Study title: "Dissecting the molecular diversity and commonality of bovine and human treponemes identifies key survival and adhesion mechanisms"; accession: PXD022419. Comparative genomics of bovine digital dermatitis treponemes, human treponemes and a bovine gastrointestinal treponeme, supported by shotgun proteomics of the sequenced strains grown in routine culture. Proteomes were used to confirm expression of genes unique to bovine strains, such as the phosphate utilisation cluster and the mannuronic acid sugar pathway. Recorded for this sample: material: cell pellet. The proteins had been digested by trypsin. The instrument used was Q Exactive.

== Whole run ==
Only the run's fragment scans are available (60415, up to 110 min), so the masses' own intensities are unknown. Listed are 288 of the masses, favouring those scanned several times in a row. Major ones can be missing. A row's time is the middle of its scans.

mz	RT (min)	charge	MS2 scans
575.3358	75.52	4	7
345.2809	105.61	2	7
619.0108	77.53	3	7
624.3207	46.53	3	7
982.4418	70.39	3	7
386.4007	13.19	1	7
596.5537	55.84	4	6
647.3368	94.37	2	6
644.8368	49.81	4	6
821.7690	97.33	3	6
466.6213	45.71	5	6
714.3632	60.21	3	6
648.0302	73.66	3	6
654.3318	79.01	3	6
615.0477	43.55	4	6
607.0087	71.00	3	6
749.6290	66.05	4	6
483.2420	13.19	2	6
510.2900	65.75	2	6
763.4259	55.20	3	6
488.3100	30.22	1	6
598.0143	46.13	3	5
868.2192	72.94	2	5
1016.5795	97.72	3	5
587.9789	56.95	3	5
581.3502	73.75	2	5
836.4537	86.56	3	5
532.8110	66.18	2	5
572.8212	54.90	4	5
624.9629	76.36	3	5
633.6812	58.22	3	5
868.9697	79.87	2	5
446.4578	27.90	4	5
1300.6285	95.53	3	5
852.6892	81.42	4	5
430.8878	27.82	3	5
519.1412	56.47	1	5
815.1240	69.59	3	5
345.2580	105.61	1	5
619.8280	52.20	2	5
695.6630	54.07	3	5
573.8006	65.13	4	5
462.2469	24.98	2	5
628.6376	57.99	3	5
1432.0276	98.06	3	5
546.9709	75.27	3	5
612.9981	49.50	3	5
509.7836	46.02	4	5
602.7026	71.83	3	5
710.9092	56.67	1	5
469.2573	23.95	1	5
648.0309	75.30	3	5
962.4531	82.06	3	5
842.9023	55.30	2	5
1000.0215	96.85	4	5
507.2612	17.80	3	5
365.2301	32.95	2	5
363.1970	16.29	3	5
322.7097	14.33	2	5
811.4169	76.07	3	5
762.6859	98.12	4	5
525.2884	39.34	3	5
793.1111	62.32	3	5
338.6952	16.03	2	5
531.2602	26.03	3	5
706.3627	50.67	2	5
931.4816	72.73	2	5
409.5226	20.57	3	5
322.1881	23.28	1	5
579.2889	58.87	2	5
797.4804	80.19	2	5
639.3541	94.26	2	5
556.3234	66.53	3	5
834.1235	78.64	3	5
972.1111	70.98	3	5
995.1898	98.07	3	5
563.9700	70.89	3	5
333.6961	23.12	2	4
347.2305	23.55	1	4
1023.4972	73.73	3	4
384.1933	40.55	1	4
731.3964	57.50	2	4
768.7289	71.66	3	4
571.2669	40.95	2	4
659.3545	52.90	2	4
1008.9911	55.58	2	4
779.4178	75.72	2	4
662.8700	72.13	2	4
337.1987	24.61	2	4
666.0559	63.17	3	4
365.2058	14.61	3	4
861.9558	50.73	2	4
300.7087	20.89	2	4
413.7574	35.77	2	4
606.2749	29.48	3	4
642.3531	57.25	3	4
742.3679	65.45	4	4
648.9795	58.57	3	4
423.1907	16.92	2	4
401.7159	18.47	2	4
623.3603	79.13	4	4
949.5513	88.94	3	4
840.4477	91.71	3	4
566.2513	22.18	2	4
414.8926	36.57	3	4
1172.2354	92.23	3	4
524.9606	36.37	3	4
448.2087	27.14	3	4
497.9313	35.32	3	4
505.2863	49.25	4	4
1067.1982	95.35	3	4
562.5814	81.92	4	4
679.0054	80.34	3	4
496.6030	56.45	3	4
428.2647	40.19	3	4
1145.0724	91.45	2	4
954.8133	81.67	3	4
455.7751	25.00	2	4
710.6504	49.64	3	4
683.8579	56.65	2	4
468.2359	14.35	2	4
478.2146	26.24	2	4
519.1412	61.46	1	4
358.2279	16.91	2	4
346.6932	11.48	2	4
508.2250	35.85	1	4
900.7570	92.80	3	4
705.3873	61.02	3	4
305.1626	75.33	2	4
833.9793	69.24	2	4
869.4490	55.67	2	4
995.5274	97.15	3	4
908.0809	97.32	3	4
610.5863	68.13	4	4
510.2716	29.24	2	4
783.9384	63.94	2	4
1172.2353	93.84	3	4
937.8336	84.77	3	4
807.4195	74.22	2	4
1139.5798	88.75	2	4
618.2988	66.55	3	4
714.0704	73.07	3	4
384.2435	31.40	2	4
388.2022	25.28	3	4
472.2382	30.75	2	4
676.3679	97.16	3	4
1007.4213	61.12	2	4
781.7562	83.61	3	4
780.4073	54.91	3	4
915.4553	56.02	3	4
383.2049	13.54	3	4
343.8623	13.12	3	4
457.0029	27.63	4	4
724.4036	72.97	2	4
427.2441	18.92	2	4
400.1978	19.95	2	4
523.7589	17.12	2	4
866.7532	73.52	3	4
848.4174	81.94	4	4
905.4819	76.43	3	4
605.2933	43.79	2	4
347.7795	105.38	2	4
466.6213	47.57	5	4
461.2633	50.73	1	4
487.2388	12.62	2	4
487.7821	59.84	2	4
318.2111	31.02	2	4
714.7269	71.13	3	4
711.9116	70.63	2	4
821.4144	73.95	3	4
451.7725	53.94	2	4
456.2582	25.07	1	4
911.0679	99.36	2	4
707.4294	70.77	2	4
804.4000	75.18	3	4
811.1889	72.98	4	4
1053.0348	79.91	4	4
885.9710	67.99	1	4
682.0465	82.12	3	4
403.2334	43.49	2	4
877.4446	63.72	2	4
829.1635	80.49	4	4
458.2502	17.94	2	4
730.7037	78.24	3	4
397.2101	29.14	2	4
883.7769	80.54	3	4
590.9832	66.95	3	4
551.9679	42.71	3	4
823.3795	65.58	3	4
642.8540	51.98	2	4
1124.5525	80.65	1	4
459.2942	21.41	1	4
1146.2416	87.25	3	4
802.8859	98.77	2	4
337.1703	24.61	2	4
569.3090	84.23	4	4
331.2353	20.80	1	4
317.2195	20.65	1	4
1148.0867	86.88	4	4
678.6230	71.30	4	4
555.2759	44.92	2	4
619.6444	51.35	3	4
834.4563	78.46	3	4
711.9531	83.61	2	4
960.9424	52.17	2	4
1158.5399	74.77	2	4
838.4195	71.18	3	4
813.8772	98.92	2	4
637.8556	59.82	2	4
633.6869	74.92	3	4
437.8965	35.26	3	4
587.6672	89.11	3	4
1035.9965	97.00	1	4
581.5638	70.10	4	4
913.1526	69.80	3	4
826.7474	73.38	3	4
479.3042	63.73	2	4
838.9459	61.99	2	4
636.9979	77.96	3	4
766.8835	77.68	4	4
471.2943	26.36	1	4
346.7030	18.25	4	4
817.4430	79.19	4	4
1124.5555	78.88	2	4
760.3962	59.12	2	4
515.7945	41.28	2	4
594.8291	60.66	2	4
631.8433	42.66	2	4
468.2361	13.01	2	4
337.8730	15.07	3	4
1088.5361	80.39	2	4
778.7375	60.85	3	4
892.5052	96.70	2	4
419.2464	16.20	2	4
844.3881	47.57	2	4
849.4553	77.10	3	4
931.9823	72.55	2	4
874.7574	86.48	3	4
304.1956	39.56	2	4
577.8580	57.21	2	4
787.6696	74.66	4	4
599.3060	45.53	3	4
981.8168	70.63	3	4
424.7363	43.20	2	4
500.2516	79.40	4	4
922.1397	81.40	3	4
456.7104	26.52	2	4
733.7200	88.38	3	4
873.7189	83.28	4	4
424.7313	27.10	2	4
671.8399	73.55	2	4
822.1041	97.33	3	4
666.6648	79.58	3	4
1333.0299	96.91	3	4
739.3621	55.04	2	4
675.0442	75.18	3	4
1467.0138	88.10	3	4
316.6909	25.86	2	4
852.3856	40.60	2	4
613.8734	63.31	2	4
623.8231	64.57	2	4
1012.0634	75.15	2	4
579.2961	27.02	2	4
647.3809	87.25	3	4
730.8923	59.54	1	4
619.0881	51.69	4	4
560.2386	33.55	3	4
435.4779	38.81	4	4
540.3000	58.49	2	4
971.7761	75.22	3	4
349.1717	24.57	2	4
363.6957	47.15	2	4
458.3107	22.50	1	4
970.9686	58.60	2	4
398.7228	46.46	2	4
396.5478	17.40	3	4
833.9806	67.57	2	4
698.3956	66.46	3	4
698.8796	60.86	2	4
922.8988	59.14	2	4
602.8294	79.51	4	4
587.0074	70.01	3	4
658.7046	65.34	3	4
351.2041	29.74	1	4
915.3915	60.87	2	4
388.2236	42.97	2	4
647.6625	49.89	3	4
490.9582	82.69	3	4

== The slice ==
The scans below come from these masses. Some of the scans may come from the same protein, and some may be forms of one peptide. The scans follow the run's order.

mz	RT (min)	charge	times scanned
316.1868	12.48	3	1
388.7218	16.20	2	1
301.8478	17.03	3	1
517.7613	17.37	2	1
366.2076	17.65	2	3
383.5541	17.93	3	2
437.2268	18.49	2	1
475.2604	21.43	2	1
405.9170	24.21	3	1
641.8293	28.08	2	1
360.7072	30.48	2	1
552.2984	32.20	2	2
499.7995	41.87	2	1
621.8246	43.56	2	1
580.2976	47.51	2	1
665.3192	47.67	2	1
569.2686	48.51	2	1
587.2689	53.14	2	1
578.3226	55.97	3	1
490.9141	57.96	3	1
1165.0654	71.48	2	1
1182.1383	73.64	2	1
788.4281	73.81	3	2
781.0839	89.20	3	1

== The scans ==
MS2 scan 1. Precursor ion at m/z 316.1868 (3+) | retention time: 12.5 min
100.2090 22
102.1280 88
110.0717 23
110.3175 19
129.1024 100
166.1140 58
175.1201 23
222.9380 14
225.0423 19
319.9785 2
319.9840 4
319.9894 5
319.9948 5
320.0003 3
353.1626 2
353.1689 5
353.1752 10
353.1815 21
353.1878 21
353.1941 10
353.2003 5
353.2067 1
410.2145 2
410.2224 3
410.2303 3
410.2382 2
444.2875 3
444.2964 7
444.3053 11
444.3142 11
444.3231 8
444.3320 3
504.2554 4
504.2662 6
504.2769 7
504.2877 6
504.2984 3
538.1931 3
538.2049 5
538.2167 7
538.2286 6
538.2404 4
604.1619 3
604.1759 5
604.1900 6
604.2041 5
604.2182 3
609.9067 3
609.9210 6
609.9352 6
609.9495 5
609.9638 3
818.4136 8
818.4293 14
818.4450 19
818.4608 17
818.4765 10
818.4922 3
Matches:
- KLSTADRR 95%
Protein: Basic membrane protein (tpn39b, A0A0B7GTT8, Treponema phagedenis)
Peak assignments: 166.1140 y2(2+), 175.1201 y1, 353.1878 y6(2+), 818.4450 y7

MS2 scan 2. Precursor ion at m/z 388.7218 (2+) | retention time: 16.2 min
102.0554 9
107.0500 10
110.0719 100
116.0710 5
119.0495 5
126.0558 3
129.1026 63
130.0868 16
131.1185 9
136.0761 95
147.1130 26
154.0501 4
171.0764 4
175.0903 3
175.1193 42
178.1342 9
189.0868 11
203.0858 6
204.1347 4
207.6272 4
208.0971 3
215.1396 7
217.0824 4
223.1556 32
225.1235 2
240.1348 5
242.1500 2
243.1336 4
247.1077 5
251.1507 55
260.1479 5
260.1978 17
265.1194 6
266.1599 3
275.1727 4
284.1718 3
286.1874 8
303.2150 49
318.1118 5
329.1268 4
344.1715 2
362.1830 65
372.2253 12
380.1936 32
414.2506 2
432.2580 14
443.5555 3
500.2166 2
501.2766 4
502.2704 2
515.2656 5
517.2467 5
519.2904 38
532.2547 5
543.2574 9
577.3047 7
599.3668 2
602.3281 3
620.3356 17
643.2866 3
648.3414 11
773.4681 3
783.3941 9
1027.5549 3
Matches:
- KAMADIK 90%
Protein: Basic membrane protein (tpn39b, A0A0B7GTT8, Treponema phagedenis)
Peak assignments: 129.1026 y1-H2O, 147.1130 y1, 260.1978 y2, 130.0868 y1-NH3, 648.3414 y6, 577.3047 y5, 517.2467 b5, 500.2166 b5-NH3
Probably mixed in: HLEYTSEKR, charge 3, m/z 388.20; its peaks: 175.1193 y1, 251.1507 b2, 303.2150 y2, 380.1936 b3, 432.2580 y3, 519.2904 y4, 543.2574 b4, 620.3356 y5

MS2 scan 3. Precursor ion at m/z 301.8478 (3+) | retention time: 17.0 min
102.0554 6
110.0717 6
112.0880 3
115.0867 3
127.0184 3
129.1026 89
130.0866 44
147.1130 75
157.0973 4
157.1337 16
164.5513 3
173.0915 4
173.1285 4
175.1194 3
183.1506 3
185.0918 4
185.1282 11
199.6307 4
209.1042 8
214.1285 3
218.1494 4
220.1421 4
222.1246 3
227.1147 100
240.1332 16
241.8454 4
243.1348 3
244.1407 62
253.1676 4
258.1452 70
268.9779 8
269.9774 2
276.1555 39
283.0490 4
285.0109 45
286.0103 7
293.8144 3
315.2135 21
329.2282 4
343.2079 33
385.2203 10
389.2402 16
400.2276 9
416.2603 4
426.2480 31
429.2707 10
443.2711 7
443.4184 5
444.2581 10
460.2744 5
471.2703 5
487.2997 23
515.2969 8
Matches:
- SRVTAIEK 95%
Protein: Basic membrane protein (tpn39b, A0A0B7GTT8, Treponema phagedenis)
Peak assignments: 227.1147 b2-NH3, 129.1026 y1-H2O, 147.1130 y1, 258.1452 y2-H2O, 244.1407 b2, 130.0866 y1-NH3, 276.1555 y2, 343.2079 b3, 426.2480 b4-H2O, 487.2997 a5, 315.2135 a3, 157.1337 int AI-CO, 389.2402 y3, 185.1282 int AI, 444.2581 b4, 515.2969 b5, 102.0554 imm(E), 460.2744 y4, 173.0915 int TA, 416.2603 a4, 112.0880 imm(R-NH3), 243.1348 int IE

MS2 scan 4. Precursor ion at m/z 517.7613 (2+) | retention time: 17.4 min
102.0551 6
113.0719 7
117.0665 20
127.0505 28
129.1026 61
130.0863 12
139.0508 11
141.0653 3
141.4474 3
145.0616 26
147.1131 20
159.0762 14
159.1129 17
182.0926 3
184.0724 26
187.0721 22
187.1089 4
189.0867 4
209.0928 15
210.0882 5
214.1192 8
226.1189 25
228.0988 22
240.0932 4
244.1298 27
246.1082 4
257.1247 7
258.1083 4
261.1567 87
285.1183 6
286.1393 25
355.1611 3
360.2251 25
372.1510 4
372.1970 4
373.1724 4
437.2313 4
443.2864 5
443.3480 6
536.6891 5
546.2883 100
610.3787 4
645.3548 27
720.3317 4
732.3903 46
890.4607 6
Matches:
- GSGTSVGEVNK 60%
- GSGTSVADVNK 35%
Another sequence also explains some of the peaks.
Protein: Signal recognition particle protein (ffh, A0A0B7GUU0, Treponema phagedenis), if the peptide is right
Peak assignments, assuming the first: 546.2883 y5, 261.1567 y2, 129.1026 y1-H2O, 732.3903 y7, 127.0505 b2-H2O, 244.1298 y2-NH3, 645.3548 y6, 184.0724 b3-H2O, 145.0616 b2, 360.2251 y3, 286.1393 int VGE, 187.0721 int GE, 228.0988 int SGT-H2O, 117.0665 a2, 147.1131 y1, 159.1129 int SV-CO, 159.0762 int GT, 130.0863 y1-NH3, 214.1192 int VN, 285.1183 b4-H2O, 890.4607 y9, 102.0551 imm(E), 246.1082 int SGT, 372.1510 b5-H2O, 187.1089 int SV, 189.0867 int TS, 373.1724 int SVGE, 141.0653 int GT-H2O

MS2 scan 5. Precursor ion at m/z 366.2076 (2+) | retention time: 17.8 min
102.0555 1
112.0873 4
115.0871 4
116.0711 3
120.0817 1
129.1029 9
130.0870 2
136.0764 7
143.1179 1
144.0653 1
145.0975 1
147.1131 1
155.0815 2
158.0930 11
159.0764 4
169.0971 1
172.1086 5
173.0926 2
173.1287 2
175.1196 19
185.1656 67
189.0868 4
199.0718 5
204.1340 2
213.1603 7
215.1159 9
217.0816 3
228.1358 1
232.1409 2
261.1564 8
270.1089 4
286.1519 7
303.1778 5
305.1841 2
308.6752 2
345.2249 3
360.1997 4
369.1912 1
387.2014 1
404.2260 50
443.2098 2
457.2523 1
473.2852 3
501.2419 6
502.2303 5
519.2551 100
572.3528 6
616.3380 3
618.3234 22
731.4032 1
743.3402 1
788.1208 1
Matches:
- IVDTAGR 70%
- LVDTAGR 25%
The I/L forms fit the peaks equally well.
Protein: Signal recognition particle protein (ffh, A0A0B7GUU0, Treponema phagedenis)
Peak assignments, assuming the first: 519.2551 y5, 185.1656 a2, 404.2260 y4, 618.3234 y6, 175.1196 y1, 158.0930 y1-NH3, 215.1159 y2-NH3, 213.1603 b2, 286.1519 y3-NH3, 501.2419 y5-H2O, 303.1778 y3, 502.2303 y5-NH3, 199.0718 int DT-H2O, 189.0868 int DT-CO, 112.0873 imm(R-NH3), 217.0816 int DT, 173.0926 int TA, 155.0815 int TA-H2O, 232.1409 y2, 387.2014 y4-NH3, 145.0975 int TA-CO, 731.4032 precursor

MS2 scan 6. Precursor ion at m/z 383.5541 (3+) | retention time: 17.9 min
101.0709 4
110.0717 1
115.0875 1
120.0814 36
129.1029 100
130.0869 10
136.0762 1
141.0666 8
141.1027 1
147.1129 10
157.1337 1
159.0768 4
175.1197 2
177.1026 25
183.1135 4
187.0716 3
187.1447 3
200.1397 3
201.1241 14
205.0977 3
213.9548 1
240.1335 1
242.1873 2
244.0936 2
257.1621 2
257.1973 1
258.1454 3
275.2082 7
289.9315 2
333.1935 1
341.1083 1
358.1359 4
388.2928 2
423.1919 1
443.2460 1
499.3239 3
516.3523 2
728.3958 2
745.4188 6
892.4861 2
Matches:
- AKGFNDQLKK 99%
Protein: Basic membrane protein (tpn39b, A0A0B7GTT8, Treponema phagedenis)
Peak assignments: 129.1029 y1-H2O, 120.0814 imm(F), 130.0869 y1-NH3, 147.1129 y1, 275.2082 y2, 745.4188 y6, 101.0709 imm(Q), 183.1135 b2-NH3, 358.1359 int NDQ, 499.3239 y4-NH3, 200.1397 b2, 892.4861 y7, 257.1621 b3, 388.2928 y3, 728.3958 y6-NH3, 516.3523 y4, 257.1973 y2-H2O, 333.1935 int KGF, 240.1335 b3-NH3

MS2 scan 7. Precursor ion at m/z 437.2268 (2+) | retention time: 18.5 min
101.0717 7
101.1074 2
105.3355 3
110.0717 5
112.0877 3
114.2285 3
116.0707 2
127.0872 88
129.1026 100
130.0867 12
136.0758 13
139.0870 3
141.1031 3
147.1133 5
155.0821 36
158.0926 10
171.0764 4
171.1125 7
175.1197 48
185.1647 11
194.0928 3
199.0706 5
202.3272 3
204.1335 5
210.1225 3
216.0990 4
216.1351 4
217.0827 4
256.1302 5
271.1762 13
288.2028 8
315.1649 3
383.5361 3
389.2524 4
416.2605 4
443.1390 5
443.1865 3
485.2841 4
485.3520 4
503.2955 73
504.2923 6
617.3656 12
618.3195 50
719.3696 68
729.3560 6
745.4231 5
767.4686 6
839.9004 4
Matches:
- GPTDSQIR 99%
Protein: Basic membrane protein (tpn39b, A0A0B7GTT8, Treponema phagedenis)
Peak assignments: 127.0872 a2, 503.2955 y4, 719.3696 y6, 618.3195 y5, 175.1197 y1, 155.0821 b2, 271.1762 y2-NH3, 158.0926 y1-NH3, 288.2028 y2, 101.0717 imm(Q), 199.0706 int TD-H2O, 256.1302 b3, 216.0990 int SQ, 416.2605 y3, 217.0827 int TD, 485.2841 y4-H2O, 112.0877 imm(R-NH3)

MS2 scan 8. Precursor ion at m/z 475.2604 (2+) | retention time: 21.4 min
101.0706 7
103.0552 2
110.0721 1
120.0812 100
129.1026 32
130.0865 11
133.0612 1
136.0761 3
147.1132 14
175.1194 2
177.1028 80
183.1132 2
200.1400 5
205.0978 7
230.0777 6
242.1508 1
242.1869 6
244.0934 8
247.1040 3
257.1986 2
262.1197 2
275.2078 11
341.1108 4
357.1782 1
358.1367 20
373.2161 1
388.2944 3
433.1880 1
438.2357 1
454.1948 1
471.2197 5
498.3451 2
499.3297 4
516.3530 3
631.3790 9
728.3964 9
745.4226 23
Relative to scan 6, the neutral mass is about 199.13 Da lighter. The peaks in common include that scan's y1, y2, y3, y4 and y6.
Matches:
- GFNDQLKK 99%
Protein: Basic membrane protein (tpn39b, A0A0B7GTT8, Treponema phagedenis)
Peak assignments: 120.0812 imm(F), 177.1028 a2, 129.1026 y1-H2O, 745.4226 y6, 358.1367 int NDQ, 147.1132 y1, 130.0865 y1-NH3, 275.2078 y2, 631.3790 y5, 728.3964 y6-NH3, 244.0934 int DQ, 205.0978 b2, 101.0706 imm(Q), 230.0777 int ND, 242.1869 int LK, 471.2197 int NDQL, 499.3297 y4-NH3, 516.3530 y4, 388.2944 y3, 257.1986 y2-H2O, 262.1197 int FN, 498.3451 y4-H2O, 373.2161 y6(2+), 357.1782 int DQL, 438.2357 y7-NH3(2+), 242.1508 int QL

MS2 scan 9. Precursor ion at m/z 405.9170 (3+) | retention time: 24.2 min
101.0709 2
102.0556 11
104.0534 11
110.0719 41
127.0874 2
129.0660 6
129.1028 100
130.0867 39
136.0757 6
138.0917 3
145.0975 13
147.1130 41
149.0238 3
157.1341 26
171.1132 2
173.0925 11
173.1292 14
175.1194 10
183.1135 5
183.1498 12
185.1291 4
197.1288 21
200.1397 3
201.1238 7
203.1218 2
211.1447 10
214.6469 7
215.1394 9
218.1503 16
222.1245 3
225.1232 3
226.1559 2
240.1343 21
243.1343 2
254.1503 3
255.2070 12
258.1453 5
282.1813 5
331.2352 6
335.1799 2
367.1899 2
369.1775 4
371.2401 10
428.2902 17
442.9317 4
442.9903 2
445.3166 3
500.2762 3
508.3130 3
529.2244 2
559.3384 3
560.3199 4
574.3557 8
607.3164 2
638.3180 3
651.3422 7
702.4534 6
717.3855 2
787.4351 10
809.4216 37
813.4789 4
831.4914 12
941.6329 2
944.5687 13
Matches:
- VTAIEKELGKK 99%
Protein: Basic membrane protein (tpn39b, A0A0B7GTT8, Treponema phagedenis)
Peak assignments: 129.1028 y1-H2O, 147.1130 y1, 130.0867 y1-NH3, 428.2902 y4-NH3, 173.1292 a2, 944.5687 y8, 831.4914 y7, 102.0556 imm(E), 574.3557 y5, 201.1238 b2, 214.6469 y4-NH3(2+), 702.4534 y6, 183.1135 b2-H2O, 813.4789 y7-H2O, 254.1503 b3-H2O, 445.3166 y4, 500.2762 int IEKE, 508.3130 y9(2+)

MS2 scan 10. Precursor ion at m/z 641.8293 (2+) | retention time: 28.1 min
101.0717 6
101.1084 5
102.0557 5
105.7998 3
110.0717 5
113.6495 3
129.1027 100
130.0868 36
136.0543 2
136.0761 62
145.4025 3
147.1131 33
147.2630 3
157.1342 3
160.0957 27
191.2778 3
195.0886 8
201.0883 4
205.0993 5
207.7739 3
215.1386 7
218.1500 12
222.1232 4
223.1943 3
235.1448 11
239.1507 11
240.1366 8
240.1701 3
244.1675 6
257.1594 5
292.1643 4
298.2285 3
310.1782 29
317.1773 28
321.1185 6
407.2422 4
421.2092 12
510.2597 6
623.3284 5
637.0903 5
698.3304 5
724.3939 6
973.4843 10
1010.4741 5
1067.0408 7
Matches:
- KQNGMTLAEYK 99%
Protein: Basic membrane protein (tpn39b, A0A0B7GTT8, Treponema phagedenis)
Peak assignments: 129.1027 y1-H2O, 136.0761 imm(Y), 130.0868 y1-NH3, 147.1131 y1, 310.1782 y2, 421.2092 y3-H2O, 239.1507 b2-H2O, 973.4843 b9, 240.1366 b2-NH3, 215.1386 int TL, 101.0717 imm(Q), 510.2597 y4, 724.3939 y6, 101.1084 a1, 257.1594 b2, 102.0557 imm(E), 201.0883 int AE

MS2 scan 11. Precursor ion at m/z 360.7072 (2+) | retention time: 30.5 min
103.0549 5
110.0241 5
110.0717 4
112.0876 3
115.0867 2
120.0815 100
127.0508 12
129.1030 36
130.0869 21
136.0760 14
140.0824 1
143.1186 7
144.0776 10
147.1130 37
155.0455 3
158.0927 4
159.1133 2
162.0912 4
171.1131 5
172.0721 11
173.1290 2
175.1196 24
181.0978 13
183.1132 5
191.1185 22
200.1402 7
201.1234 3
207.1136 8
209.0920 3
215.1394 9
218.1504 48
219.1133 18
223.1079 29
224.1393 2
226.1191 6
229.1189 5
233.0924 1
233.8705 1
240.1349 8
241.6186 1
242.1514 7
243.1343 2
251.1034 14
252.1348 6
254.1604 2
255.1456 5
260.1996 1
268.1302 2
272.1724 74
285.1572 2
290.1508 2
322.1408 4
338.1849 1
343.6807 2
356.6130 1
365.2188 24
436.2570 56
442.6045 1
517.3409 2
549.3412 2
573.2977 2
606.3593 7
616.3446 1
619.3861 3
Matches:
- NGLAFAK 99%
Protein: Signal recognition particle protein (ffh, A0A0B7GUU0, Treponema phagedenis)
Peak assignments: 120.0815 imm(F), 436.2570 y4, 218.1504 y2, 147.1130 y1, 129.1030 y1-H2O, 365.2188 y3, 191.1185 int AF-CO, 130.0869 y1-NH3, 219.1133 int AF, 172.0721 b2, 144.0776 a2, 606.3593 y6, 242.1514 int GLA, 200.1402 y2-H2O, 143.1186 int GL-CO, 171.1131 int GL, 155.0455 b2-NH3, 201.1234 y2-NH3, 290.1508 int AFA, 268.1302 b3-NH3, 285.1572 b3, 549.3412 y5, 338.1849 b4-H2O

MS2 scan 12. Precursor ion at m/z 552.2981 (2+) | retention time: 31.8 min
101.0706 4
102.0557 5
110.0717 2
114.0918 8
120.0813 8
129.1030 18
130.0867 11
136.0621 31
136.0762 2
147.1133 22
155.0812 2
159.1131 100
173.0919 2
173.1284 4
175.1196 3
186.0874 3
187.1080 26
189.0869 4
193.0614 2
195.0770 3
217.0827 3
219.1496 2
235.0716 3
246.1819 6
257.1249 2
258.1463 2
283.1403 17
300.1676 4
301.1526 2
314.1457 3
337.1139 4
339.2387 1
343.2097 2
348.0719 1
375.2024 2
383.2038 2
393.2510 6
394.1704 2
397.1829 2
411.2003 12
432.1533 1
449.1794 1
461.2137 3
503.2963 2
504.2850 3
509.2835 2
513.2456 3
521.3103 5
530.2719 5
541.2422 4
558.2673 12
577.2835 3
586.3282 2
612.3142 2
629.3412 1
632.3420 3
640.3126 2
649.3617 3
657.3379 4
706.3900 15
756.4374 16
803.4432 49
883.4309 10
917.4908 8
Matches:
- SVNPGQQFVK 99%
Protein: Signal recognition particle protein (ffh, A0A0B7GUU0, Treponema phagedenis)
Peak assignments: 159.1131 a2, 803.4432 y7, 187.1080 b2, 147.1133 y1, 129.1030 y1-H2O, 283.1403 b3-H2O, 706.3900 y6, 411.2003 int PGQQ, 558.2673 int PGQQF, 130.0867 y1-NH3, 917.4908 y8, 120.0813 imm(F), 393.2510 y3, 246.1819 y2, 521.3103 y4, 657.3379 int PGQQFV, 101.0706 imm(Q), 504.2850 y4-NH3, 314.1457 int GQQ, 632.3420 y5-NH3, 186.0874 int GQ, 461.2137 int GQQF, 257.1249 int QQ, 155.0812 int PG, 301.1526 b3, 503.2963 y4-H2O, 375.2024 int QFV, 397.1829 int NPGQ

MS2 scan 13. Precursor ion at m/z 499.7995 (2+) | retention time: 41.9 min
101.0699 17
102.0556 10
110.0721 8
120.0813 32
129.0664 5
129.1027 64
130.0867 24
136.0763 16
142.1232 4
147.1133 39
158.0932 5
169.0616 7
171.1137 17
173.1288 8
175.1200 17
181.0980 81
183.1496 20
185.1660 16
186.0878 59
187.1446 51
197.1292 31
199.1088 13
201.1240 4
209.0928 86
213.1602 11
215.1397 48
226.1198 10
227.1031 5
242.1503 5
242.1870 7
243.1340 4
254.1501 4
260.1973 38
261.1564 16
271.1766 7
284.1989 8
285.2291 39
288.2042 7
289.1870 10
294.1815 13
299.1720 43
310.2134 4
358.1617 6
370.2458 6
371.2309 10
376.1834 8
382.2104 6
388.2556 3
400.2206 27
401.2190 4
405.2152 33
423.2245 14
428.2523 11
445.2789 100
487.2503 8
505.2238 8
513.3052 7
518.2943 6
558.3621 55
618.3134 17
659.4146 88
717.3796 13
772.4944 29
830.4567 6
Matches:
- EPITLGQIK 99%
Protein: Basic membrane protein (tpn39b, A0A0B7GTT8, Treponema phagedenis)
Peak assignments: 445.2789 y4, 659.4146 y6, 209.0928 b2-H2O, 129.1027 y1-H2O, 558.3621 y5, 299.1720 int LGQ, 147.1133 y1, 260.1973 y2, 772.4944 y7, 400.2206 int TLGQ, 130.0867 y1-NH3, 101.0699 imm(Q), 423.2245 b4-H2O, 199.1088 a2, 428.2523 y4-NH3, 371.2309 y3-NH3, 102.0556 a1, 242.1870 y2-H2O, 370.2458 y3-H2O, 227.1031 b2, 388.2556 y3
Probably mixed in: GIIVLEDNK, charge 2, m/z 500.79; its peaks: 171.1137 b2, 261.1564 y2, 284.1989 b3, 376.1834 y3, 505.2238 y4, 618.3134 y5, 717.3796 y6

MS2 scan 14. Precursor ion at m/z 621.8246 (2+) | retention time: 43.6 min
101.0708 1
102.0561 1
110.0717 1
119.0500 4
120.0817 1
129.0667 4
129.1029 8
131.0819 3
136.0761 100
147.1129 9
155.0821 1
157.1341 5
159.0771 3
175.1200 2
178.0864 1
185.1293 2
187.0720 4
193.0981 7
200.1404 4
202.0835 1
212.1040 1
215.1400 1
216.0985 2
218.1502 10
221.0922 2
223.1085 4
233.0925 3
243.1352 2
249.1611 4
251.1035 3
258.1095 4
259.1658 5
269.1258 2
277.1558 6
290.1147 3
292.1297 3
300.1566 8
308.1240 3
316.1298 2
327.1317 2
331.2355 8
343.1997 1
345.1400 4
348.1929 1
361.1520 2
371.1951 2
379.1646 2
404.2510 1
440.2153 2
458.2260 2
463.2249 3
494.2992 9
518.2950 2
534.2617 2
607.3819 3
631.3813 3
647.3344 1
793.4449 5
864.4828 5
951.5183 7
Matches:
- AGYSAGEIYLAK 99%
Protein: Basic membrane protein (tpn39b, A0A0B7GTT8, Treponema phagedenis)
Peak assignments: 136.0761 imm(Y), 218.1502 y2, 147.1129 y1, 494.2992 y4, 300.1566 int GEI, 129.1029 y1-H2O, 331.2355 y3, 951.5183 y9, 193.0981 int GY-CO, 277.1558 int IY, 157.1341 int LA-CO, 793.4449 y7, 864.4828 y8, 129.0667 b2, 345.1400 int SAGE, 249.1611 int IY-CO, 200.1404 y2-H2O, 187.0720 int GE, 223.1085 int YS-CO, 258.1095 int AGE, 290.1147 int GYS-H2O, 159.0771 int SA, 607.3819 y5, 251.1035 int YS, 233.0925 int YS-H2O, 131.0819 int SA-CO, 308.1240 int GYS, 292.1297 b3, 371.1951 int AGEI, 221.0922 int GY, 361.1520 b4-H2O, 216.0985 int SAG, 185.1293 int LA, 243.1352 int EI, 379.1646 b4, 215.1400 int EI-CO, 101.0708 a2, 348.1929 int YLA, 102.0561 imm(E)

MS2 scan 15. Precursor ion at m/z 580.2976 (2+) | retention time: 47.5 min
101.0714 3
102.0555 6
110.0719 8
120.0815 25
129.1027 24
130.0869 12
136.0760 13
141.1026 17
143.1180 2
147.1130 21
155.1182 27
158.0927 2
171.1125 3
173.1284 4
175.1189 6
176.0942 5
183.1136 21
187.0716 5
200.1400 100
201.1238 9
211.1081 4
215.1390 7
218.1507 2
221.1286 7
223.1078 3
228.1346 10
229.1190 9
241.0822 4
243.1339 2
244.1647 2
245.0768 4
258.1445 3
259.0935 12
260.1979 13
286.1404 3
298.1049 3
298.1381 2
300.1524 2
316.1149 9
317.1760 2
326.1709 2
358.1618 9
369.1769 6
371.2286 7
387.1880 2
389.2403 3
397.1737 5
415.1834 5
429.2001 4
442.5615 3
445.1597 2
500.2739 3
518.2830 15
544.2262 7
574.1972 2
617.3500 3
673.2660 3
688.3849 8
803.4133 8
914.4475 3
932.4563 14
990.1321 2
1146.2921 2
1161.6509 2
Matches:
- NIEDAVEEIK 99%
Protein: Signal recognition particle protein (ffh, A0A0B7GUU0, Treponema phagedenis)
Peak assignments: 200.1400 a2, 129.1027 y1-H2O, 147.1130 y1, 518.2830 y4, 932.4563 y8, 260.1979 y2, 259.0935 int EE, 130.0869 y1-NH3, 228.1346 b2, 358.1618 int IED, 316.1149 int EDA, 201.1238 int VE-CO, 229.1190 int VE, 803.4133 y7, 688.3849 y6, 371.2286 y3-H2O, 215.1390 int IE-CO, 102.0555 imm(E), 187.0716 int DA, 415.1834 int EDAV, 245.0768 int ED, 211.1081 b2-NH3, 241.0822 int EE-H2O, 429.2001 int IEDA, 617.3500 y5, 914.4475 y8-H2O, 298.1049 int EDA-H2O, 500.2739 y4-H2O, 389.2403 y3, 171.1125 int AV, 286.1404 int DAV, 143.1180 int AV-CO, 243.1339 int IE

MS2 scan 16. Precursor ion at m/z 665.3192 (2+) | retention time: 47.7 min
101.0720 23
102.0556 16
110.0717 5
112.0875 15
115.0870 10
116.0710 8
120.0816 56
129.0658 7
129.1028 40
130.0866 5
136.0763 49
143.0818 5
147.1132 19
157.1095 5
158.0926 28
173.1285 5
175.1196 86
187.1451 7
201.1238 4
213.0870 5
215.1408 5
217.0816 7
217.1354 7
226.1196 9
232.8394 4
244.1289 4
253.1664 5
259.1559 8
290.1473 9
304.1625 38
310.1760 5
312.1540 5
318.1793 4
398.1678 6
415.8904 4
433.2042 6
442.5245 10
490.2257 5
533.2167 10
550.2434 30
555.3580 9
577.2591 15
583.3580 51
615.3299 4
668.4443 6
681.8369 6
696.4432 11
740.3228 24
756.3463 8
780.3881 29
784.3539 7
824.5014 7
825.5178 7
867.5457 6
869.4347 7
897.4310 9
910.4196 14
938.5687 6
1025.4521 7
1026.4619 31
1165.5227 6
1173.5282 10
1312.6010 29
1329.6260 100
Matches:
- RFMDSFIEER 99%
Protein: Basic membrane protein (tpn39b, A0A0B7GTT8, Treponema phagedenis)
Peak assignments: 1329.6260 precursor, 175.1196 y1, 120.0816 imm(F), 304.1625 y2, 1026.4619 b8, 550.2434 b4, 780.3881 y6, 158.0926 y1-NH3, 102.0556 imm(E), 112.0875 imm(R-NH3), 1173.5282 y9, 533.2167 b4-NH3, 897.4310 b7, 756.3463 a6, 869.4347 a7, 784.3539 b6, 433.2042 y3, 157.1095 y1-H2O

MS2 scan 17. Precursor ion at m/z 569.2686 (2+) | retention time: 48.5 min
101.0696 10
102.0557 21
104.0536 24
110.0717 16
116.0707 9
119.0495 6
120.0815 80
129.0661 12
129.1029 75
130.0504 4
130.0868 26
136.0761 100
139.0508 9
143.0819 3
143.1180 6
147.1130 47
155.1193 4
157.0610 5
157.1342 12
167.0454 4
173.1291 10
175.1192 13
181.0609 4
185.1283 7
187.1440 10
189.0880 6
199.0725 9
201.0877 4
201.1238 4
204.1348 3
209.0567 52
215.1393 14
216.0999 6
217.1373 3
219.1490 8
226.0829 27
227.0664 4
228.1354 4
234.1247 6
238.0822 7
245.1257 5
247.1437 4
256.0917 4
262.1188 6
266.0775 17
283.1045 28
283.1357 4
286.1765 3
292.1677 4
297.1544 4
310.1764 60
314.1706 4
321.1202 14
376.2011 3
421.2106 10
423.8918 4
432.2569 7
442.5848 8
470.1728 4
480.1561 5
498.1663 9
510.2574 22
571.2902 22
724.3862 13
Against scan 10, this peptide measures about 145.12 Da lighter. The peaks in common include scan 10's y1, y2, y4 and y6.
Matches:
- (-17.03)-QNGMTLAEYK 90%
Protein: Basic membrane protein (tpn39b, A0A0B7GTT8, Treponema phagedenis)
Peak assignments: 136.0761 imm(Y), 129.1029 y1-H2O, 310.1764 y2, 209.0567 b2-NH3, 147.1130 y1, 283.1045 b3, 226.0829 b2, 130.0868 y1-NH3, 104.0536 imm(M), 510.2574 y4, 102.0557 imm(E), 266.0775 b3-NH3, 215.1393 int TL, 724.3862 y6, 157.1342 int LA-CO, 187.1440 int TL-CO, 101.0696 imm(Q), 421.2106 y3-H2O, 498.1663 b5-NH3, 185.1283 int LA, 314.1706 int LAE, 292.1677 y2-H2O, 201.0877 int AE, 286.1765 int TLA

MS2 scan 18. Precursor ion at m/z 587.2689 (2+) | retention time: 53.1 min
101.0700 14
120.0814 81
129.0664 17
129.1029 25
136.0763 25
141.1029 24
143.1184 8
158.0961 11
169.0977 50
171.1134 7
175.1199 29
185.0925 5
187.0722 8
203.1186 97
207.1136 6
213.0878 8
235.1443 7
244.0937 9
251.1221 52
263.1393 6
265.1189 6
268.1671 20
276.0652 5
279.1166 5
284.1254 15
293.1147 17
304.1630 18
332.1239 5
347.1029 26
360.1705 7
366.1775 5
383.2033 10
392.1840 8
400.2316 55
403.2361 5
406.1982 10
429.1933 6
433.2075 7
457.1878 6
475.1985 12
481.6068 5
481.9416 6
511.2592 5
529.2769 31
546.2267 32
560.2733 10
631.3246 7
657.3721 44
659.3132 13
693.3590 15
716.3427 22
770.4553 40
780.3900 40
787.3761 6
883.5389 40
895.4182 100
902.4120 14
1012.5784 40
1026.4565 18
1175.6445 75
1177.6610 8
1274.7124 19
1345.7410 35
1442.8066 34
Relative to scan 16, the neutral mass is about 156.10 Da lighter. The peaks in common include that scan's y1, y2, y3 and y6.
Matches:
- FMDSFIEER 99%
Protein: Basic membrane protein (tpn39b, A0A0B7GTT8, Treponema phagedenis)
Peak assignments: 895.4182 y7, 120.0814 imm(F), 251.1221 a2, 780.3900 y6, 175.1199 y1, 304.1630 y2, 1026.4565 y8, 693.3590 y5, 433.2075 y3, 279.1166 b2
Probably mixed in: KAC(+57.02)DALGADPAVYELLKEPQR, charge 4, m/z 586.81; its peaks: 360.1705 b3, 400.2316 y3, 475.1985 b4, 529.2769 y4, 657.3721 y5, 716.3427 b7, 770.4553 y6, 787.3761 b8, 883.5389 y7, 902.4120 b9, 1012.5784 y8, 1175.6445 y9, 1274.7124 y10, 1442.8066 y12

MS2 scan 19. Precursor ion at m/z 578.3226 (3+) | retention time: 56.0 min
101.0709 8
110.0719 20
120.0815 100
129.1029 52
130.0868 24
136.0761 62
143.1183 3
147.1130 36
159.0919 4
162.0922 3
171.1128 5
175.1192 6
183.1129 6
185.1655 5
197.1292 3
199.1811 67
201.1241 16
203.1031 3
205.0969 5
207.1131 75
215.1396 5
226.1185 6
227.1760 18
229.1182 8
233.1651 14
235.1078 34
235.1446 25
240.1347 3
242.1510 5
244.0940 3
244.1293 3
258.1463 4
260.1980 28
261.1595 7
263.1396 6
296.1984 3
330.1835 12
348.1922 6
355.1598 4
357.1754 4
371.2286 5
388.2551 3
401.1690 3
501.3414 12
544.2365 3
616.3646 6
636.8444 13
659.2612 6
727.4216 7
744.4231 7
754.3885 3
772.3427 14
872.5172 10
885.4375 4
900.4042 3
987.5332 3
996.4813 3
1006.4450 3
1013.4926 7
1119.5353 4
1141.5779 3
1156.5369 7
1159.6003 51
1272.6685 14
Matches:
- ILSFLGDDKQDLQLK 99%
Protein: Signal recognition particle protein (ffh, A0A0B7GUU0, Treponema phagedenis)
Peak assignments: 120.0815 imm(F), 207.1131 int SF-CO, 199.1811 a2, 129.1029 y1-H2O, 1159.6003 y10, 147.1130 y1, 235.1078 int SF, 260.1980 y2, 130.0868 y1-NH3, 227.1760 b2, 201.1241 int LS, 1272.6685 y11, 233.1651 int FL-CO, 636.8444 y11(2+), 330.1835 int LSF-H2O, 501.3414 y4, 872.5172 y7, 229.1182 int DL, 101.0709 imm(Q), 261.1595 int FL, 744.4231 y6, 348.1922 int LSF, 183.1129 int LS-H2O, 616.3646 y5, 171.1128 int LG, 371.2286 y3-NH3, 242.1510 int LQ, 357.1754 int QDL, 388.2551 y3, 296.1984 b3-H2O, 244.1293 int DK, 244.0940 int QD, 987.5332 y8, 401.1690 int LGDD, 143.1183 int LG-CO, 1141.5779 y10-H2O

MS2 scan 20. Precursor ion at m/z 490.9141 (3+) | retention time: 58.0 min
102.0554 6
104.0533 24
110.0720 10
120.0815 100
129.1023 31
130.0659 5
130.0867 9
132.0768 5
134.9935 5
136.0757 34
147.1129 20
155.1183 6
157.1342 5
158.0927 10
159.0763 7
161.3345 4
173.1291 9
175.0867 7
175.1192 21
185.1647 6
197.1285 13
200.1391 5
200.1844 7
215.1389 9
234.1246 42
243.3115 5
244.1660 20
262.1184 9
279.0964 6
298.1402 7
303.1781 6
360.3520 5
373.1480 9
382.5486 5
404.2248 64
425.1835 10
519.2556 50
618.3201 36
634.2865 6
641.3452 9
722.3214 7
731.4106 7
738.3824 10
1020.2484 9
Matches:
- NFYDTVIVDTAGR 99%
Protein: Signal recognition particle protein (ffh, A0A0B7GUU0, Treponema phagedenis)
Peak assignments: 120.0815 imm(F), 404.2248 y4, 519.2556 y5, 234.1246 a2, 618.3201 y6, 136.0757 imm(Y), 175.1192 y1, 425.1835 b3, 158.0927 y1-NH3, 262.1184 b2, 731.4106 y7, 722.3214 b6-H2O, 303.1781 y3, 279.0964 int YD

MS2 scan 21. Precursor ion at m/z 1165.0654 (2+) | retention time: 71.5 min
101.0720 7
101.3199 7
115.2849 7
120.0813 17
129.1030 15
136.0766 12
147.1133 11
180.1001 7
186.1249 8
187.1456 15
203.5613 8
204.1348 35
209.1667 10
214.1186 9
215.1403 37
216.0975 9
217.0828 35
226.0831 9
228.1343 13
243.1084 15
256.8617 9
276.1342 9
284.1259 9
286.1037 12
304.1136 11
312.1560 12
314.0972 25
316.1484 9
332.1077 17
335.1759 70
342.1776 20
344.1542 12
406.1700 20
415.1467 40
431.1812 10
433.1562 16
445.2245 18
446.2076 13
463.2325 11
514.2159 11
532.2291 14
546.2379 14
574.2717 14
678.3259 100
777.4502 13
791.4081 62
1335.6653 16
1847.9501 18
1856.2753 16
Matches:
- ITDSEVNQYFNNILSQQMGK 90%
Protein: Basic membrane protein (tpn39b, A0A0B7GTT8, Treponema phagedenis)
Peak assignments: 678.3259 y6, 335.1759 y3, 791.4081 y7, 215.1403 b2, 204.1348 y2, 217.0828 int TD, 314.0972 int DSE-H2O, 342.1776 int VNQ, 406.1700 int NQY, 445.2245 y4-H2O, 120.0813 imm(F), 332.1077 int DSE, 433.1562 int TDSE, 187.1456 a2, 129.1030 y1-H2O, 243.1084 int NQ, 574.2717 y5-NH3, 546.2379 b5, 228.1343 int NI, 446.2076 y4-NH3, 312.1560 b3-H2O, 286.1037 int TDS-H2O, 136.0766 imm(Y), 463.2325 y4, 147.1133 y1, 304.1136 int TDS, 431.1812 int DSEV, 316.1484 int SEV, 214.1186 int VN, 216.0975 int SQ, 186.1249 y2-H2O, 101.0720 imm(Q)

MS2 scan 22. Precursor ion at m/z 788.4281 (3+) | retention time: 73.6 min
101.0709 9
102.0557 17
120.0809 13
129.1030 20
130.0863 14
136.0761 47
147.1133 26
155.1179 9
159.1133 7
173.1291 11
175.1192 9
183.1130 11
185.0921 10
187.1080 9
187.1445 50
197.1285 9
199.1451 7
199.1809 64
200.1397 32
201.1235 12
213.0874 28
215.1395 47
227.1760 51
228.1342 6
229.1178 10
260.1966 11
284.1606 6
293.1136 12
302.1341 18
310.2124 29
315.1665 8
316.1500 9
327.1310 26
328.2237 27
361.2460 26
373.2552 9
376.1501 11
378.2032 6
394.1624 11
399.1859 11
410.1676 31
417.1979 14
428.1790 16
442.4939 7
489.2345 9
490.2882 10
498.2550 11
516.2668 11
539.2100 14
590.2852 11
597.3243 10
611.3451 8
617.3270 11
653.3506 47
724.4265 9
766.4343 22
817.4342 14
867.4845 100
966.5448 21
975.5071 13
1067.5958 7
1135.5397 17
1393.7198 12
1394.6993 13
Matches:
- ILTLSDVVEPDNTVTLYETIK 99%
Protein: Basic membrane protein (tpn39b, A0A0B7GTT8, Treponema phagedenis)
Peak assignments: 867.4845 y7, 199.1809 a2, 227.1760 b2, 187.1445 int LT-CO, 136.0761 imm(Y), 653.3506 y5, 215.1395 int LT, 310.2124 b3-H2O, 213.0874 int PD, 328.2237 b3, 361.2460 y3, 327.1310 int PDN, 147.1133 y1, 766.4343 y6, 966.5448 y8, 129.1030 y1-H2O, 302.1341 int SDV, 102.0557 imm(E), 428.1790 int PDNT, 417.1979 int TLSD, 130.0863 y1-NH3, 201.1235 int LS, 293.1136 int YE, 1393.7198 y12, 376.1501 int YET-H2O, 260.1966 y2, 173.1291 int LS-CO, 394.1624 int YET, 183.1130 int LS-H2O, 490.2882 y4, 185.0921 int PD-CO, 229.1178 int VE, 316.1500 int LSD, 724.4265 b7-H2O, 197.1285 int LT-H2O, 315.1665 int NTV, 1067.5958 b10, 199.1451 int VV, 378.2032 int TLY

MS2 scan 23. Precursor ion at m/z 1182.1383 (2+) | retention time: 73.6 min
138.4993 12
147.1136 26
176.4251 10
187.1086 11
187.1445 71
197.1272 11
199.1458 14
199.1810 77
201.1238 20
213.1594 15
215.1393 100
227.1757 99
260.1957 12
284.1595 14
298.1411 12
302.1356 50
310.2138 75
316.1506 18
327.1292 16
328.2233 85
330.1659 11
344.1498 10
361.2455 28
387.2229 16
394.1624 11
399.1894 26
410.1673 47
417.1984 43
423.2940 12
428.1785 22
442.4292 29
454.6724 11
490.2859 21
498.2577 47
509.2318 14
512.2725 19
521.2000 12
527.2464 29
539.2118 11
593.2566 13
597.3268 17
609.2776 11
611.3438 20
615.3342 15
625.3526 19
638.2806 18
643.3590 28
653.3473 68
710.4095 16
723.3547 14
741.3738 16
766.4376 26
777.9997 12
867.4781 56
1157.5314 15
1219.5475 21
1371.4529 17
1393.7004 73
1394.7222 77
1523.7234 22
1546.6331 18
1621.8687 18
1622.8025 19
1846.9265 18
Same neutral mass as scan 22, in a different charge state and at about the same time. Recurring here: that scan's y1, y2, y3, y4, y5, y6, y7 and y12.
Matches:
- ILTLSDVVEPDNTVTLYETIK 99%
Protein: Basic membrane protein (tpn39b, A0A0B7GTT8, Treponema phagedenis)
Peak assignments: 227.1757 b2, 328.2233 b3, 199.1810 a2, 310.2138 b3-H2O, 1393.7004 y12, 653.3473 y5, 867.4781 y7, 302.1356 int SDV, 417.1984 int TLSD, 527.2464 int PDNTV, 643.3590 b6, 361.2455 y3, 147.1136 y1, 766.4376 y6, 428.1785 int PDNT, 490.2859 y4, 625.3526 b6-H2O, 316.1506 int LSD, 327.1292 int PDN, 298.1411 int LSD-H2O, 423.2940 b4-H2O, 260.1957 y2, 394.1624 int YET

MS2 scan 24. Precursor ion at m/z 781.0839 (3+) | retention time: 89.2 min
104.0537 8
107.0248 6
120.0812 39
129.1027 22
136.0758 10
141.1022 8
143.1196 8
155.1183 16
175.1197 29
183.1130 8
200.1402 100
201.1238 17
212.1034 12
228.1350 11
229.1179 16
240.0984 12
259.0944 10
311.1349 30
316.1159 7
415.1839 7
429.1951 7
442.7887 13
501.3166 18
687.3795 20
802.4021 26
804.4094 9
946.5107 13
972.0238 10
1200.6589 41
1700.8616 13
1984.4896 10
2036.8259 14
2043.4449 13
Matches:
- NIEDAVEEIKTALLDADVNLR 90%
Protein: Signal recognition particle protein (ffh, A0A0B7GUU0, Treponema phagedenis)
Peak assignments: 200.1402 a2, 1200.6589 y11, 175.1197 y1, 802.4021 y7, 687.3795 y6, 501.3166 y4, 201.1238 int VE-CO, 229.1179 int VE, 228.1350 b2, 259.0944 int EE, 415.1839 int EDAV, 316.1159 int EDA

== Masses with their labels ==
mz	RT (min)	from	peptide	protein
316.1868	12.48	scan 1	KLSTADRR	tpn39b
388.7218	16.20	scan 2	KAMADIK	tpn39b
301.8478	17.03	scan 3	SRVTAIEK	tpn39b
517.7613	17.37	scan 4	GSGTSVGEVNK (uncertain)	ffh, if the peptide is right
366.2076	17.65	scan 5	IVDTAGR (I or L uncertain)	ffh
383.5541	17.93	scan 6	AKGFNDQLKK	tpn39b
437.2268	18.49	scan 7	GPTDSQIR	tpn39b
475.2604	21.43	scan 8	GFNDQLKK	tpn39b
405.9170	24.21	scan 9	VTAIEKELGKK	tpn39b
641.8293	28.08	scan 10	KQNGMTLAEYK	tpn39b
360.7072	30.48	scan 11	NGLAFAK	ffh
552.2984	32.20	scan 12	SVNPGQQFVK	ffh
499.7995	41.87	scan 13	EPITLGQIK	tpn39b
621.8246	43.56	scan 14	AGYSAGEIYLAK	tpn39b
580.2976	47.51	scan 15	NIEDAVEEIK	ffh
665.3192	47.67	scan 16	RFMDSFIEER	tpn39b
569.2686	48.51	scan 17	(-17.03)-QNGMTLAEYK	tpn39b
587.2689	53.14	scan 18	FMDSFIEER	tpn39b
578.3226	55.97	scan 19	ILSFLGDDKQDLQLK	ffh
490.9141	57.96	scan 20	NFYDTVIVDTAGR	ffh
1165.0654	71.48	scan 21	ITDSEVNQYFNNILSQQMGK	tpn39b
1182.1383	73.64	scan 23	ILTLSDVVEPDNTVTLYETIK	tpn39b
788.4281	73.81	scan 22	ILTLSDVVEPDNTVTLYETIK	tpn39b
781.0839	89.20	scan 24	NIEDAVEEIKTALLDADVNLR	ffh

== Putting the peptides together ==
- Scans 1, 2, 3, 6, 7, 8, 9, 10, 13, 14, 16, 17, 18, 21, 22 and 23: 15 peptides of Basic membrane protein (tpn39b, A0A0B7GTT8, Treponema phagedenis). These scans cover residues 36-74, 87-106, 131-141, 167-174, 210-219, 223-229, 237-248 and 297-317 of its 361 residues.
- Scans 5, 11, 12, 15, 19, 20 and 24: 7 peptides of Signal recognition particle protein (ffh, A0A0B7GUU0, Treponema phagedenis). These scans cover residues 26-46, 67-76, 82-96, 173-179 and 181-193 of its 446 residues. Scan 4 may belong here too.